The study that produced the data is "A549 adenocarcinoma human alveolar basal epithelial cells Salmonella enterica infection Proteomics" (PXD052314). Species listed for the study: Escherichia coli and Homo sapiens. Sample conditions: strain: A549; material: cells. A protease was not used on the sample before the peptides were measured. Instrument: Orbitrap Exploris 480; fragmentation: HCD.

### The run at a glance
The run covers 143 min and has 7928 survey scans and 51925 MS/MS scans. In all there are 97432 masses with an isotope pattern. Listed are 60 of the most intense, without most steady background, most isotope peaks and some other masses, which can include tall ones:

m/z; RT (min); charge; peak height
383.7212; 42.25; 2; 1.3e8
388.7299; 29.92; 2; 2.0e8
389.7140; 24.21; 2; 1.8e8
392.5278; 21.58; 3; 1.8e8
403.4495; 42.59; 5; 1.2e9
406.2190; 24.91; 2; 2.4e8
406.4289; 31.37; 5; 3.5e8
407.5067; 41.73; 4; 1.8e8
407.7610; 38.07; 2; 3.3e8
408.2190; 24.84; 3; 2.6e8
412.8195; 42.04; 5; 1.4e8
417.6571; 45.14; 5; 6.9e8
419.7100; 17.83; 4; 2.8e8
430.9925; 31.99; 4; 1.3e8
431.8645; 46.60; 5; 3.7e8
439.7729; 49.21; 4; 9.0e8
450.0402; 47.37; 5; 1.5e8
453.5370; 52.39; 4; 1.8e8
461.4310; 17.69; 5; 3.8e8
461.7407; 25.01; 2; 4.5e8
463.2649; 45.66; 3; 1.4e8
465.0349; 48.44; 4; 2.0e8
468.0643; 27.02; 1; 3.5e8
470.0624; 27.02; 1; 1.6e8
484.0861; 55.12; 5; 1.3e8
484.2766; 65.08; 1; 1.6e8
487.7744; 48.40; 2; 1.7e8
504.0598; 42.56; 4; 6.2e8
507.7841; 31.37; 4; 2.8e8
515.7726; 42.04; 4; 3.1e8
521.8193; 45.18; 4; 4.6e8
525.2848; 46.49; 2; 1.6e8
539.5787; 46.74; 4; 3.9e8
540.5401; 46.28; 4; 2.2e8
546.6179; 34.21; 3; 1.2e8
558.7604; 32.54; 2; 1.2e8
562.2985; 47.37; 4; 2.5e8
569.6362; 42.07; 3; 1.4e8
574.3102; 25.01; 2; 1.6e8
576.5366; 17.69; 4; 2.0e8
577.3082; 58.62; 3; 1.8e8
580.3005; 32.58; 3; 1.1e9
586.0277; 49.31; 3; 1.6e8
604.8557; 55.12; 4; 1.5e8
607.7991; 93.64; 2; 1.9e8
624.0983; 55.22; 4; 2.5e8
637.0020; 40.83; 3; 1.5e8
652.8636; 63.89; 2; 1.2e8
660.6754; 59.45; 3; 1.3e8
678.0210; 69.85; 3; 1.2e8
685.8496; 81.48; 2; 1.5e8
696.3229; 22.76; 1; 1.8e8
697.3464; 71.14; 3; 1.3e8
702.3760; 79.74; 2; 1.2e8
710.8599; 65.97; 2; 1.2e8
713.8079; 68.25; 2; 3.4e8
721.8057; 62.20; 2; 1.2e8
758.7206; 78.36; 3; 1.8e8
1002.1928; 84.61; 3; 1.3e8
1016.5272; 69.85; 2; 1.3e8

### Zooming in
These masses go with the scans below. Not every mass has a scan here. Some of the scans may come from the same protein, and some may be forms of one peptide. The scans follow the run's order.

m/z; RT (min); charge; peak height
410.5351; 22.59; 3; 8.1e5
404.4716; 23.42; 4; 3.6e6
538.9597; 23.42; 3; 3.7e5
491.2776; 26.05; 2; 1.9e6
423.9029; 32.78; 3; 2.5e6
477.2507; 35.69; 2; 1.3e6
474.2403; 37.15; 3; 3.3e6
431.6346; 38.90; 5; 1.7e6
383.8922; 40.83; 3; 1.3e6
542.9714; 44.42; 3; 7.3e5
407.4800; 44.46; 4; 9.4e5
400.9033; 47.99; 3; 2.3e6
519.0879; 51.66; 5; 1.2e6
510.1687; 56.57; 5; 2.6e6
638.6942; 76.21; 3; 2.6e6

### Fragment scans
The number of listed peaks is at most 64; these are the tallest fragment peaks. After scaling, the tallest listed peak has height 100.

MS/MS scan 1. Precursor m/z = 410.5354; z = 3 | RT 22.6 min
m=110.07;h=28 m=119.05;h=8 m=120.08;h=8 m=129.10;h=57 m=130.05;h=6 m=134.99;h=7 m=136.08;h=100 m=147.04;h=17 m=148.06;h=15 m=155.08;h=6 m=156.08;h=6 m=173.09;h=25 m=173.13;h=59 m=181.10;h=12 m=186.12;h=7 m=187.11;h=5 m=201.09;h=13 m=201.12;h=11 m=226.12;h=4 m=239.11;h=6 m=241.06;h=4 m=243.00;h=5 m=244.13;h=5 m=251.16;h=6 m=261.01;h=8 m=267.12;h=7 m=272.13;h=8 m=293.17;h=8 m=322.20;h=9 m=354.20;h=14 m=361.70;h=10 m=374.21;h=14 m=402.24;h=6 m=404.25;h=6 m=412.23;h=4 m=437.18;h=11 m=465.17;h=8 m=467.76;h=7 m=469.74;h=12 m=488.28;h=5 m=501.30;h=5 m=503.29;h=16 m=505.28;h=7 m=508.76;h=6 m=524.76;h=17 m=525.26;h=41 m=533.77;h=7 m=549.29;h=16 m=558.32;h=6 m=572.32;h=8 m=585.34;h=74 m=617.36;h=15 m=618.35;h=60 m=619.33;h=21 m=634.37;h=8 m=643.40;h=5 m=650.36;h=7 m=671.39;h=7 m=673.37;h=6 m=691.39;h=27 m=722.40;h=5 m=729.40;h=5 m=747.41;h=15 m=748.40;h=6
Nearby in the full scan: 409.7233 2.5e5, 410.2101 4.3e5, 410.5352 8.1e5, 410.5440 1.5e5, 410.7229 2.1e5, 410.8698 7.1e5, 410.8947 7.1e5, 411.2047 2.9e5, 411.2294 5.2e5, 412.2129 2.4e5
Best candidate: YQDTHPERLA
P(correct): 0.99
Competing matches: none
Source protein: Mannose-1-phosphate guanylyltransferase regulatory subunit alpha (GMPPA, Q96IJ6)
Peak assignments: 110.07 -> H immonium, 136.08 -> Y immonium, 293.17 -> y5²⁺, 361.70 -> y6²⁺, 412.23 -> y7²⁺, 469.74 -> y8²⁺, 488.28 -> y4, 524.76 -> y9-H2O²⁺, 525.26 -> y9-NH3²⁺, 533.77 -> y9²⁺, 585.34 -> y5, 722.40 -> y6

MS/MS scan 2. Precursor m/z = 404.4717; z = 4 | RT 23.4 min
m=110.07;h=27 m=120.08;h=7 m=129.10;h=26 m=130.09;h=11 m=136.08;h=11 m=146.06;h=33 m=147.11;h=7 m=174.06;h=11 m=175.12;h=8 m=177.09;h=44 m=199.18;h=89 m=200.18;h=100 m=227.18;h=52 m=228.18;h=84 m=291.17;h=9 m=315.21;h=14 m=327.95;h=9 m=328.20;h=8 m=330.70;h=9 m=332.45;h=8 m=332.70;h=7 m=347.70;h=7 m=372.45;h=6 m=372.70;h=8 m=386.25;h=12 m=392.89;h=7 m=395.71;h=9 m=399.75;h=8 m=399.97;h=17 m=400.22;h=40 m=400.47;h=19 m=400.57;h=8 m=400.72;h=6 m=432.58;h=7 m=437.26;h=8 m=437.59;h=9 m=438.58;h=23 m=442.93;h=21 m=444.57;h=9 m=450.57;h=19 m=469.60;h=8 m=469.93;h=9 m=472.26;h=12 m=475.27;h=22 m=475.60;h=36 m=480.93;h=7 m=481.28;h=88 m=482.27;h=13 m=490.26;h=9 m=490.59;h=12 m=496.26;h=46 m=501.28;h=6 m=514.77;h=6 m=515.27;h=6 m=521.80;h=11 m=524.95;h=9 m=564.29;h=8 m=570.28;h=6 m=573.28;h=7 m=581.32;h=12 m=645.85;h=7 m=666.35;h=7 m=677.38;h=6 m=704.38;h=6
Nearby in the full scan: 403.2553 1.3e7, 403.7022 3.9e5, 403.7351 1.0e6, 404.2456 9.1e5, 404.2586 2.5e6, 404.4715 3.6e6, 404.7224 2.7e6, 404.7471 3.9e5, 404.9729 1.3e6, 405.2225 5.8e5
Best candidate: [Acetyl]-MDRKVAREFRHK
P(correct): 0.99
Competing matches: none
Source protein: Harmonin (USH1C, Q9Y6N9)
Peak assignments: 110.07 -> H immonium, 120.08 -> F immonium, 129.10 -> y1-H2O, 130.09 -> y1-NH3, 146.06 -> a1, 147.11 -> y1, 174.06 -> b1, 332.45 -> y10⁴⁺, 332.70 -> y10⁴⁺ 13C, 399.97 -> p-H2O⁴⁺, 442.93 -> y10³⁺, 444.57 -> b10³⁺, 472.26 -> y7²⁺, 481.28 -> y11³⁺, 490.26 -> b11³⁺, 514.77 -> b8²⁺, 515.27 -> b8²⁺ 13C, 521.80 -> y8²⁺, 570.28 -> int. EFRH, 573.28 -> b4, 666.35 -> b10²⁺

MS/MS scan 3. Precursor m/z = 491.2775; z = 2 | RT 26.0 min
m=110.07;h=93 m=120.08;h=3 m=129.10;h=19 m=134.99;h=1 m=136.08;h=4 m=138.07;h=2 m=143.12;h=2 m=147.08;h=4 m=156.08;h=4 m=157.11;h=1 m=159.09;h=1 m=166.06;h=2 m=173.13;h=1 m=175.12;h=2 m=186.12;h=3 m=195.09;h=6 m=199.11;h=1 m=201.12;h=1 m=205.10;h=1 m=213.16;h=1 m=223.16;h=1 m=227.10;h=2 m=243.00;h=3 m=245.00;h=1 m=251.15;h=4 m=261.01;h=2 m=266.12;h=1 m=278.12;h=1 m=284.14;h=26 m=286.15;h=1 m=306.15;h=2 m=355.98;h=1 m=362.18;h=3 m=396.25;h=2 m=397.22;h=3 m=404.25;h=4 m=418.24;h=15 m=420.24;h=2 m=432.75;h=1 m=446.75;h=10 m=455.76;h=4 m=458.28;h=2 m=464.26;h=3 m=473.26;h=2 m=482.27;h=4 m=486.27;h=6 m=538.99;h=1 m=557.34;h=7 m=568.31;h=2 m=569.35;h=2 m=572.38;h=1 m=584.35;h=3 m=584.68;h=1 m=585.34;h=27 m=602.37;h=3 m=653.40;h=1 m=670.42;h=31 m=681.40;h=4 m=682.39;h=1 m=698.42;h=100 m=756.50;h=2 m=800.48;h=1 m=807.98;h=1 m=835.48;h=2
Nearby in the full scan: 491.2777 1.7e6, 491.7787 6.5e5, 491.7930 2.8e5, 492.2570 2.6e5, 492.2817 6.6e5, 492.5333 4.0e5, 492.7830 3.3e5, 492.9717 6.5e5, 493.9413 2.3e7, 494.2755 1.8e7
Best candidate: RESIVLHGA
P(correct): 0.99
Competing matches: none
Source protein: Mannose-1-phosphate guanylyltransferase regulatory subunit alpha (GMPPA, Q96IJ6)
Peak assignments: 110.07 -> H immonium, 147.08 -> y2, 173.13 -> int. SI-CO, 195.09 -> int. HG, 201.12 -> int. SI, 213.16 -> int. IV, 223.16 -> int. LH-CO, 251.15 -> int. LH, 266.12 -> y3-H2O, 284.14 -> y3, 286.15 -> b2, 397.22 -> y4, 418.24 -> b7²⁺, 446.75 -> b8²⁺, 482.27 -> p-H2O²⁺, 486.27 -> b4, 557.34 -> a5, 568.31 -> b5-NH3, 585.34 -> b5, 670.42 -> a6, 681.40 -> b6-NH3, 698.42 -> b6, 835.48 -> b7

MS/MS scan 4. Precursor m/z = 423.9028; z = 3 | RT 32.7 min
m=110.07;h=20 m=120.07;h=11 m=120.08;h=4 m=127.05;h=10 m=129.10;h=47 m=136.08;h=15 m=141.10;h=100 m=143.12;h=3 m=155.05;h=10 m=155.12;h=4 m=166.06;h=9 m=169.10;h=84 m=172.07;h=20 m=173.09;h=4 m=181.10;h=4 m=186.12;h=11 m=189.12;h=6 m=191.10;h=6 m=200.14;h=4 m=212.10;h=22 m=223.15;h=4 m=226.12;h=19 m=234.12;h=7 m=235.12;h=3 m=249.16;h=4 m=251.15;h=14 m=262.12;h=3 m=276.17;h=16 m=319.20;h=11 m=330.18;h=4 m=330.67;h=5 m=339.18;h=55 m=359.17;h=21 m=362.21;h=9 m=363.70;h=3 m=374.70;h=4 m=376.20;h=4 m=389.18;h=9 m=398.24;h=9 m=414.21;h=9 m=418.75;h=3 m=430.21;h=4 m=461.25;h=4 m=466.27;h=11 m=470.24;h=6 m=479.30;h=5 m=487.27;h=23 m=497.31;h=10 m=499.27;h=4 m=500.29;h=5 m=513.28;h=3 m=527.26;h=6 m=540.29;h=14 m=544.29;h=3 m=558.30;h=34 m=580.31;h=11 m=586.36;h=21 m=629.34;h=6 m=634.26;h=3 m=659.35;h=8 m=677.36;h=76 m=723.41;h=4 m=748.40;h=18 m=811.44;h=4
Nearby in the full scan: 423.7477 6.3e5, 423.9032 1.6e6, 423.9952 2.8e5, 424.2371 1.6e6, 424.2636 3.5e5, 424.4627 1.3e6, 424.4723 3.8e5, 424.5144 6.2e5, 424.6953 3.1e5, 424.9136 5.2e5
Best candidate: GNVYIHPTAKVA
P(correct): 0.90
Competing matches: none
Source protein: Mannose-1-phosphate guanylyltransferase regulatory subunit alpha (GMPPA, Q96IJ6)
Peak assignments: 110.07 -> H immonium, 136.08 -> Y immonium, 155.05 -> b2-NH3, 172.07 -> b2, 189.12 -> y2, 362.21 -> y7²⁺, 418.75 -> y8²⁺, 500.29 -> y9²⁺, 586.36 -> y6, 723.41 -> y7

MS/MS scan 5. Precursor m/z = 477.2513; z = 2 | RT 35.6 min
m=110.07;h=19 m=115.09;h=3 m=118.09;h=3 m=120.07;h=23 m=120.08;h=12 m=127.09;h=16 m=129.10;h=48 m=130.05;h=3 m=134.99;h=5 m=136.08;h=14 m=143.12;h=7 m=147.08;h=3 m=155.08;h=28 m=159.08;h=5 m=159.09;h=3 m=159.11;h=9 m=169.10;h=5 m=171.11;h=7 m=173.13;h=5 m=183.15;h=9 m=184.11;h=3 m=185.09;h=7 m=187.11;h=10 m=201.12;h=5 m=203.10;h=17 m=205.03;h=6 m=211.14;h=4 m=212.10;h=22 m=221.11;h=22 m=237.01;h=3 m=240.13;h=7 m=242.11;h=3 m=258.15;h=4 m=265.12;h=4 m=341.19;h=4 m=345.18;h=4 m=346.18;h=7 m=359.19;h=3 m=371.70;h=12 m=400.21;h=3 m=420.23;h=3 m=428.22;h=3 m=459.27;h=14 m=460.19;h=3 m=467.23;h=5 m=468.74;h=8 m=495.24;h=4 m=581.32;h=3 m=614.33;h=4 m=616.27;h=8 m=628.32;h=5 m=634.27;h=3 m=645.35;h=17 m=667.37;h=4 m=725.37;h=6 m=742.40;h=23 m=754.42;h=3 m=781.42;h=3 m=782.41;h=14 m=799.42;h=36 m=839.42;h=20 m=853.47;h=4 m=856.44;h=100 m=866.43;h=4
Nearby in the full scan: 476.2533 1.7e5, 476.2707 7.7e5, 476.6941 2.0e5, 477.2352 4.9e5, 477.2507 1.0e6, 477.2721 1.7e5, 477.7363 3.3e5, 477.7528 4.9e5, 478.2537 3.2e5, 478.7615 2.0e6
Best candidate: PGGPWIRGN
P(correct): 0.99
Competing matches: none
Source protein: Mannose-1-phosphate guanylyltransferase regulatory subunit alpha (GMPPA, Q96IJ6)
Peak assignments: 127.09 -> a2, 155.08 -> b2, 159.09 -> W immonium, 184.11 -> a3, 212.10 -> b3, 346.18 -> y3, 371.70 -> y6²⁺, 400.21 -> y7²⁺, 459.27 -> y4, 468.74 -> p-NH3²⁺, 495.24 -> b5, 628.32 -> y5-NH3, 645.35 -> y5, 725.37 -> y6-NH3, 742.40 -> y6, 799.42 -> y7, 839.42 -> y8-NH3, 856.44 -> y8

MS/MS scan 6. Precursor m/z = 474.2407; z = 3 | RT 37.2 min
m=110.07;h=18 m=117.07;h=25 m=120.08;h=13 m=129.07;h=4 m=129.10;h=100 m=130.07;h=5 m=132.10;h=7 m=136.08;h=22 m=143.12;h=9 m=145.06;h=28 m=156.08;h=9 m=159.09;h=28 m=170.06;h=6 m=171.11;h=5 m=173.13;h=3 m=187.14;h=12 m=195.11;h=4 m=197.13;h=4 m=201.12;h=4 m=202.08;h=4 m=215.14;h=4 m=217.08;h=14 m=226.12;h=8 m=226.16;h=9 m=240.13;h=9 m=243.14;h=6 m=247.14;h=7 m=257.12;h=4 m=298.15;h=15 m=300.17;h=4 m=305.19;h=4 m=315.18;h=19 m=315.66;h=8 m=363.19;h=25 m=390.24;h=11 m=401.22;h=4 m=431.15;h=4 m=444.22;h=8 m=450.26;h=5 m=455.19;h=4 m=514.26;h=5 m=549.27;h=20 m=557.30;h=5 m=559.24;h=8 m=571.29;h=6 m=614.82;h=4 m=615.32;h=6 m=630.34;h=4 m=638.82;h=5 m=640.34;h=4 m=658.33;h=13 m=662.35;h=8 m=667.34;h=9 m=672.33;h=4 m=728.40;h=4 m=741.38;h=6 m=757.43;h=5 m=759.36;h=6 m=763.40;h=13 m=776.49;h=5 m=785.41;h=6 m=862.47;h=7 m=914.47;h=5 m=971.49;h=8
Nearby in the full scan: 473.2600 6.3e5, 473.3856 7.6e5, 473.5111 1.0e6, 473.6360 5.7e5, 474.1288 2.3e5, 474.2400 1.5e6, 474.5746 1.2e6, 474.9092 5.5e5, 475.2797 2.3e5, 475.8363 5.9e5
Best candidate: SGGDNKVTLWKES
P(correct): 0.99
Competing matches: none
Source protein: Protein SEC13 homolog (SEC13, P55735)
Peak assignments: 117.07 -> a2, 145.06 -> b2, 159.09 -> W immonium, 202.08 -> b3, 217.08 -> y2-H2O, 363.19 -> y3, 401.22 -> int. TLW, 431.15 -> b5, 444.22 -> int. WKE, 549.27 -> y4, 557.30 -> int. LWKE, 559.24 -> b6, 638.82 -> y11²⁺, 658.33 -> b12²⁺, 662.35 -> y5, 667.34 -> y12²⁺, 759.36 -> b8, 763.40 -> y6, 862.47 -> y7

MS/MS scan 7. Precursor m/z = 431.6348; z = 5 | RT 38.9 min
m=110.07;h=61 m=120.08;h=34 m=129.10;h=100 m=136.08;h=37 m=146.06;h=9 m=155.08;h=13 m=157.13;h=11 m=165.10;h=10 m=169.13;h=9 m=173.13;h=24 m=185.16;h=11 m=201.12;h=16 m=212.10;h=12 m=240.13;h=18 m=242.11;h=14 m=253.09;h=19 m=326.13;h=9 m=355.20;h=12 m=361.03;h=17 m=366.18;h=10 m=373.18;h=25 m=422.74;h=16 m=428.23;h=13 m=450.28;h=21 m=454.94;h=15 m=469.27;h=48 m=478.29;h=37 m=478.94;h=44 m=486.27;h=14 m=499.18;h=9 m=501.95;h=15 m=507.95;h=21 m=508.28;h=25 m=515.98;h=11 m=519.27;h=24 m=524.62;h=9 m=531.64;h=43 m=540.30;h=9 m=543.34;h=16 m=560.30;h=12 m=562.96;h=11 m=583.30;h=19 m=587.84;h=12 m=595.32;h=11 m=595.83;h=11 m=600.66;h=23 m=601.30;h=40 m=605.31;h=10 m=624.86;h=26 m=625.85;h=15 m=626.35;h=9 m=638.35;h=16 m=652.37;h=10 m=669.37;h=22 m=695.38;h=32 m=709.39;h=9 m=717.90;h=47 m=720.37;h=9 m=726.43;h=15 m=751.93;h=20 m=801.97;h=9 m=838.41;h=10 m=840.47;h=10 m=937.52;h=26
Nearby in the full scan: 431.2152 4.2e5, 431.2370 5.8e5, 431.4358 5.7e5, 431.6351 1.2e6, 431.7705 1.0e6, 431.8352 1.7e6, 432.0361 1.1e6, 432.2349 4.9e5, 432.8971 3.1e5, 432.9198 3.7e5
Best candidate: PGSLIDHPSGQKPNYIKRF
P(correct): 0.99
Competing matches: none
Source protein: Protein SEC13 homolog (SEC13, P55735)
Peak assignments: 110.07 -> H immonium, 120.08 -> F immonium, 136.08 -> Y immonium, 155.08 -> b2, 173.13 -> int. SL-CO, 201.12 -> int. SL, 212.10 -> int. PN, 242.11 -> b3, 253.09 -> int. DH, 355.20 -> b4, 366.18 -> int. IDH, 428.23 -> p-NH3⁵⁺, 450.28 -> y3, 469.27 -> y7²⁺, 478.94 -> y12³⁺, 524.62 -> y13³⁺, 562.96 -> y14³⁺, 595.32 -> int. PSGQKP, 600.66 -> y15³⁺, 625.85 -> y10²⁺, 638.35 -> y16³⁺, 669.37 -> y11²⁺, 709.39 -> y12-NH3²⁺, 717.90 -> y12²⁺, 720.37 -> b7, 726.43 -> y5, 840.47 -> y6, 937.52 -> y7

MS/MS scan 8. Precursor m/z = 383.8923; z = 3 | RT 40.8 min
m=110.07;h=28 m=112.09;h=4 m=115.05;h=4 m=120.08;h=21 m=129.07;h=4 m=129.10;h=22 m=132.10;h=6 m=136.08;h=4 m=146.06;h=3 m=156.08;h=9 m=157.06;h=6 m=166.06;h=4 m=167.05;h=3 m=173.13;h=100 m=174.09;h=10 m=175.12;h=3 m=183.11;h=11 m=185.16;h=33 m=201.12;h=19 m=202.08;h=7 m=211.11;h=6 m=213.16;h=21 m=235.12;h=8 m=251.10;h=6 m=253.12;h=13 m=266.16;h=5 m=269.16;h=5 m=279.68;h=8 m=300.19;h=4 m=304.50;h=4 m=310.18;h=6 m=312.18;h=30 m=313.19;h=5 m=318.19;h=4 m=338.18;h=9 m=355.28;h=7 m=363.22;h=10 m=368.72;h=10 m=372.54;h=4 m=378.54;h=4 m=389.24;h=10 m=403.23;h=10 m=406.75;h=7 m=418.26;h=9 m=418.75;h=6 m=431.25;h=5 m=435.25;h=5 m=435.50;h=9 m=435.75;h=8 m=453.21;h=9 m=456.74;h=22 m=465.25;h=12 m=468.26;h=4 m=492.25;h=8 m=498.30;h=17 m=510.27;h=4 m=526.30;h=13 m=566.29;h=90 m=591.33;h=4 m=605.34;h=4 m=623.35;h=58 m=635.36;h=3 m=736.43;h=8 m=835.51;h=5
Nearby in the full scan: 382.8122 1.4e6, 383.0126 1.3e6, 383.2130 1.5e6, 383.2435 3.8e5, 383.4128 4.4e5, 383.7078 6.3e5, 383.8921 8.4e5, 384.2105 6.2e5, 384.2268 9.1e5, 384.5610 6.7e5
Best candidate: NSIVLPHKEL
P(correct): 0.99
Competing matches: none
Source protein: Mannose-1-phosphate guanylyltransferase regulatory subunit alpha (GMPPA, Q96IJ6)
Peak assignments: 110.07 -> H immonium, 132.10 -> y1, 174.09 -> a2, 202.08 -> b2, 300.19 -> int. SIV, 312.18 -> y5²⁺, 363.22 -> int. PHK, 368.72 -> y6²⁺, 389.24 -> y3, 418.26 -> y7²⁺, 526.30 -> y4, 605.34 -> y5-H2O, 623.35 -> y5, 736.43 -> y6, 835.51 -> y7

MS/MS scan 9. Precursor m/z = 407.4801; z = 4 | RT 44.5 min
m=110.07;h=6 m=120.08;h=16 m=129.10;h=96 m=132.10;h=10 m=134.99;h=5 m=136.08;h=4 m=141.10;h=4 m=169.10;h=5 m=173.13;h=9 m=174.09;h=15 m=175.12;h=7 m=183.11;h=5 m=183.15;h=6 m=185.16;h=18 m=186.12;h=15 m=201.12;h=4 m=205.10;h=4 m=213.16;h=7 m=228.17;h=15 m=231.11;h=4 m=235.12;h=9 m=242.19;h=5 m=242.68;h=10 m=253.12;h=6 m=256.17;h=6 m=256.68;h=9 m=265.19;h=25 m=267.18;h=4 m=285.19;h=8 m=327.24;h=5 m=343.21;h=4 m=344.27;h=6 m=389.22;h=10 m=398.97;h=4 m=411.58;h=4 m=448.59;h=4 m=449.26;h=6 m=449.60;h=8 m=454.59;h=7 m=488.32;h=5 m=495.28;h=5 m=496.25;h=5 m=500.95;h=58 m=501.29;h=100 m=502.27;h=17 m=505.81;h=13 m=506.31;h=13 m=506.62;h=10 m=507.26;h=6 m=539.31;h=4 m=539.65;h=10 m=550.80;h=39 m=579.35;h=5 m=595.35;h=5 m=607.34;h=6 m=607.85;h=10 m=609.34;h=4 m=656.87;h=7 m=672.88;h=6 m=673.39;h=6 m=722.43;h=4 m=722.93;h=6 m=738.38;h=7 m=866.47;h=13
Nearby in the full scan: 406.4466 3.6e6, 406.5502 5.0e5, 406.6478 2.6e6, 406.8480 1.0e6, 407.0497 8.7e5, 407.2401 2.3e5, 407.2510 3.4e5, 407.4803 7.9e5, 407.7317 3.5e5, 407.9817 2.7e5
Compared with scan 8, the neutral mass is about 477.24 Da heavier. Shifted by that mass, divided by the ion's charge: that scan's y3 to 866.47 (y7 here), y5²⁺ to 550.80 (y9²⁺ here), y6²⁺ to 607.34 (y10²⁺ here), y7²⁺ to 656.87 (y11²⁺ here).
Best candidate: NSIVLPHKELSRSF
P(correct): 0.99
Competing matches: none
Source protein: Mannose-1-phosphate guanylyltransferase regulatory subunit alpha (GMPPA, Q96IJ6)
Peak assignments: 110.07 -> H immonium, 120.08 -> F immonium, 174.09 -> a2, 253.12 -> y2, 496.25 -> y4, 502.27 -> y8²⁺, 550.80 -> y9²⁺, 607.34 -> y10²⁺, 656.87 -> y11²⁺, 738.38 -> y6, 866.47 -> y7

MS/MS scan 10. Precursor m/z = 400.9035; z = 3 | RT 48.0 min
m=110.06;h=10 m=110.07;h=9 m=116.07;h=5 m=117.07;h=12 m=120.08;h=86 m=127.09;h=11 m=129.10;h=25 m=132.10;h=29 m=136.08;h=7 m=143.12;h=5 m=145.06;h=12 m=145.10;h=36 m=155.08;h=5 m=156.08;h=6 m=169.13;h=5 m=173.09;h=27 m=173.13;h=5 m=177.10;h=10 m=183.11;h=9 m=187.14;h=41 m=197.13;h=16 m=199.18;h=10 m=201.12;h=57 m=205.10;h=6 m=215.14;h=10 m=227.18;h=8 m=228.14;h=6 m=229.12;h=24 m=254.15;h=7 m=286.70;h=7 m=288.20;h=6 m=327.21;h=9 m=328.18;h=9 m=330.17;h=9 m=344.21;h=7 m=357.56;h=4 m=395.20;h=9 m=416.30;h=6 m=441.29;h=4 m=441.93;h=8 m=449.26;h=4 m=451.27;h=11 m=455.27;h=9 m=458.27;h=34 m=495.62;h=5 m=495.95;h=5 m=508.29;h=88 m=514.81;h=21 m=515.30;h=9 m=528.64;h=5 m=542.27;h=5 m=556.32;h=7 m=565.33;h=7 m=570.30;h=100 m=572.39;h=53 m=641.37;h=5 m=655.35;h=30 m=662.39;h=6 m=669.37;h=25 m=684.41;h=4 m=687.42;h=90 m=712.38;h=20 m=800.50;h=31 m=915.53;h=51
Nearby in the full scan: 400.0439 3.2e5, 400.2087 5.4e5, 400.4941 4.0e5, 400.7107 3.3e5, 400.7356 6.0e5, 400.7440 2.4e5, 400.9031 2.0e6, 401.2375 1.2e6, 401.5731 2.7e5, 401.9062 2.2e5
Best candidate: ATLDIDGVRKI
P(correct): 0.99
Competing matches: none
Source protein: Gephyrin (GPHN, Q9NQX3)
Peak assignments: 132.10 -> y1, 145.10 -> a2, 155.08 -> b2-H2O, 173.09 -> b2, 286.70 -> y5²⁺, 330.17 -> int. TLD, 344.21 -> y6²⁺, 416.30 -> y3, 441.29 -> int. GVRK, 449.26 -> y8-H2O²⁺, 458.27 -> y8²⁺, 514.81 -> y9²⁺, 565.33 -> y10²⁺, 572.39 -> y5, 687.42 -> y6, 800.50 -> y7, 915.53 -> y8

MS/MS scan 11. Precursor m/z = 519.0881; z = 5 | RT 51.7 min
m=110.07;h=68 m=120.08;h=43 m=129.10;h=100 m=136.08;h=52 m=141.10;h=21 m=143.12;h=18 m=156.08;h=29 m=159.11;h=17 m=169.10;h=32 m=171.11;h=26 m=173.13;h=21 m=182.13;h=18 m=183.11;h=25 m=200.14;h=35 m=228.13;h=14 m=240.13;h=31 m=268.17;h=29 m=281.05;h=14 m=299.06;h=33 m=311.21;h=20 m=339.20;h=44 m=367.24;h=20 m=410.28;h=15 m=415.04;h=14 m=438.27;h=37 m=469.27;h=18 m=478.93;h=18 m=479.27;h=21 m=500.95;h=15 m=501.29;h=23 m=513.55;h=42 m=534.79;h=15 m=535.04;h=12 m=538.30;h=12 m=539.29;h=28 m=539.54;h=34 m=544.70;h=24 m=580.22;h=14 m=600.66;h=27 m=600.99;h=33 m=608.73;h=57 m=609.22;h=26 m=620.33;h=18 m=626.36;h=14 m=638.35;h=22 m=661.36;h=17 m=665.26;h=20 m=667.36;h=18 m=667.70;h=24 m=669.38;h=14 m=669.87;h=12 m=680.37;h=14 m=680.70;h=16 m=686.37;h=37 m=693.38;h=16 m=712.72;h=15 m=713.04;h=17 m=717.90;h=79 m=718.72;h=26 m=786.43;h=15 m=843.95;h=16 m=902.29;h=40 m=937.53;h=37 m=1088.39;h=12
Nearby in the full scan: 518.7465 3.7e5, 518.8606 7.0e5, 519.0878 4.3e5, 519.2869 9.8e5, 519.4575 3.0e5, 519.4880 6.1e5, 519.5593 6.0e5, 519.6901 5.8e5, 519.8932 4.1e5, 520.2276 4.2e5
Against scan 7, the neutral mass is about 437.27 Da heavier. Recurring here: that scan's y7, y7²⁺, y11²⁺, y12²⁺, y12³⁺, y15³⁺ and y16³⁺.
Best candidate: APAVVPGSLIDHPSGQKPNYIKRF
P(correct): 0.99
Competing matches: none
Source protein: Protein SEC13 homolog (SEC13, P55735)
Peak assignments: 110.07 -> H immonium, 120.08 -> F immonium, 136.08 -> Y immonium, 141.10 -> a2, 169.10 -> b2, 240.13 -> b3, 268.17 -> int. PAV, 311.21 -> a4, 339.20 -> b4, 367.24 -> int. PAVV, 410.28 -> a5, 438.27 -> b5, 469.27 -> y7²⁺, 478.93 -> y12³⁺, 479.27 -> y12³⁺ 13C, 600.66 -> y15³⁺, 600.99 -> y15³⁺ 13C, 638.35 -> y16³⁺, 661.36 -> b8-H2O, 667.36 -> y17³⁺, 667.70 -> y17³⁺ 13C, 669.38 -> y11²⁺, 686.37 -> y18³⁺, 717.90 -> y12²⁺, 718.72 -> y19³⁺, 786.43 -> y13²⁺, 843.95 -> y14²⁺, 937.53 -> y7

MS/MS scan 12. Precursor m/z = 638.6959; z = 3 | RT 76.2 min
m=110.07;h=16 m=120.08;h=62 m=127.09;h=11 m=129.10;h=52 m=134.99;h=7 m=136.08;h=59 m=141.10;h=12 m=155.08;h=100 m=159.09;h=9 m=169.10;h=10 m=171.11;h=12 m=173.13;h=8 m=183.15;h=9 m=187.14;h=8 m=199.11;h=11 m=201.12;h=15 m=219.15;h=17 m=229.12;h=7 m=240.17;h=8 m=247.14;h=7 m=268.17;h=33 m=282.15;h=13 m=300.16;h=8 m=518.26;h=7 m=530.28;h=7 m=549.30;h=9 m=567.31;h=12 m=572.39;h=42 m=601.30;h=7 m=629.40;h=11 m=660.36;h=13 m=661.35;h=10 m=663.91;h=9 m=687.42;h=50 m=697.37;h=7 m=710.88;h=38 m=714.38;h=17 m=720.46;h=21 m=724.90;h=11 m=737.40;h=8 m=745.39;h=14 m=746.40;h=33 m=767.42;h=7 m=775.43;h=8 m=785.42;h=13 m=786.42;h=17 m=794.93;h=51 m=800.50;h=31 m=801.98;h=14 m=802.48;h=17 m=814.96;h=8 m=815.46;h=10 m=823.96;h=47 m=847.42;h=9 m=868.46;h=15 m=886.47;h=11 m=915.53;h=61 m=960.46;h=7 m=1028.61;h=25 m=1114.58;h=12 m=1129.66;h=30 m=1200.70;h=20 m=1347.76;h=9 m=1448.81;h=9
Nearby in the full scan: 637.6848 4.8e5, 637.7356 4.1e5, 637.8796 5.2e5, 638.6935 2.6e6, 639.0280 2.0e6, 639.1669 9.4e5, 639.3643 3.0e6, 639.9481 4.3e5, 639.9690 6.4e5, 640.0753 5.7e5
Against scan 10, the neutral mass is about 713.38 Da heavier. Recurring here: that scan's y5, y6, y7 and y8. Shifted by that mass: that scan's b2 to 886.47 (b9 here), y3 to 1129.66 (y10 here).
Best candidate: PGLPTTFATLDIDGVRKI
P(correct): 0.99
Competing matches: none
Source protein: Gephyrin (GPHN, Q9NQX3)
Peak assignments: 120.08 -> F immonium, 127.09 -> a2, 155.08 -> b2, 171.11 -> int. GL, 199.11 -> int. PT, 201.12 -> int. LD-CO, 229.12 -> int. LD, 240.17 -> a3, 268.17 -> b3, 282.15 -> int. PTT-H2O, 300.16 -> int. PTT, 518.26 -> int. PTTFA, 549.30 -> b6-H2O, 567.31 -> b6, 572.39 -> y5, 687.42 -> y6, 714.38 -> b7, 724.90 -> y13²⁺, 775.43 -> y14²⁺, 785.42 -> b8, 800.50 -> y7, 814.96 -> y15-H2O²⁺, 815.46 -> y15-H2O²⁺ 13C, 823.96 -> y15²⁺, 868.46 -> b9-H2O, 886.47 -> b9, 915.53 -> y8, 1028.61 -> y9, 1114.58 -> b11, 1129.66 -> y10, 1200.70 -> y11, 1347.76 -> y12, 1448.81 -> y13

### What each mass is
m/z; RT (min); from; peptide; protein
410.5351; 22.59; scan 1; YQDTHPERLA; GMPPA
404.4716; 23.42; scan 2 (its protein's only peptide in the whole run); [Acetyl]-MDRKVAREFRHK; USH1C (rests on one peptide)
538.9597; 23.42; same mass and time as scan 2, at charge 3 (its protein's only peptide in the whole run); [Acetyl]-MDRKVAREFRHK; USH1C (rests on one peptide)
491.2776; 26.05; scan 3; RESIVLHGA; GMPPA
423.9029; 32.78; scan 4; GNVYIHPTAKVA; GMPPA
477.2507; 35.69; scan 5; PGGPWIRGN; GMPPA
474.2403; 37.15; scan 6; SGGDNKVTLWKES; SEC13
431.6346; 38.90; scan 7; PGSLIDHPSGQKPNYIKRF; SEC13
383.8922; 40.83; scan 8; NSIVLPHKEL; GMPPA
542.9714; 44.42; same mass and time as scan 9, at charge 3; NSIVLPHKELSRSF; GMPPA
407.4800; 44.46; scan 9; NSIVLPHKELSRSF; GMPPA
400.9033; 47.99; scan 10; ATLDIDGVRKI; GPHN
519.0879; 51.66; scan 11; APAVVPGSLIDHPSGQKPNYIKRF; SEC13
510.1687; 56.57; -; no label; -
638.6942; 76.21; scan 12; PGLPTTFATLDIDGVRKI; GPHN

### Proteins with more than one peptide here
- Scans 1, 3, 4, 5, 8 and 9: 6 peptides of Mannose-1-phosphate guanylyltransferase regulatory subunit alpha (GMPPA, Q96IJ6). These scans cover residues 265-274, 278-296, 320-328 and 401-414 of its 420 residues.
- Scans 6, 7 and 11: 3 peptides of Protein SEC13 homolog (SEC13, P55735). These scans cover residues 159-182 and 280-292 of its 322 residues.
- Scans 10 and 12: 2 peptides of Gephyrin (GPHN, Q9NQX3). These scans cover residues 603-620 of its 736 residues.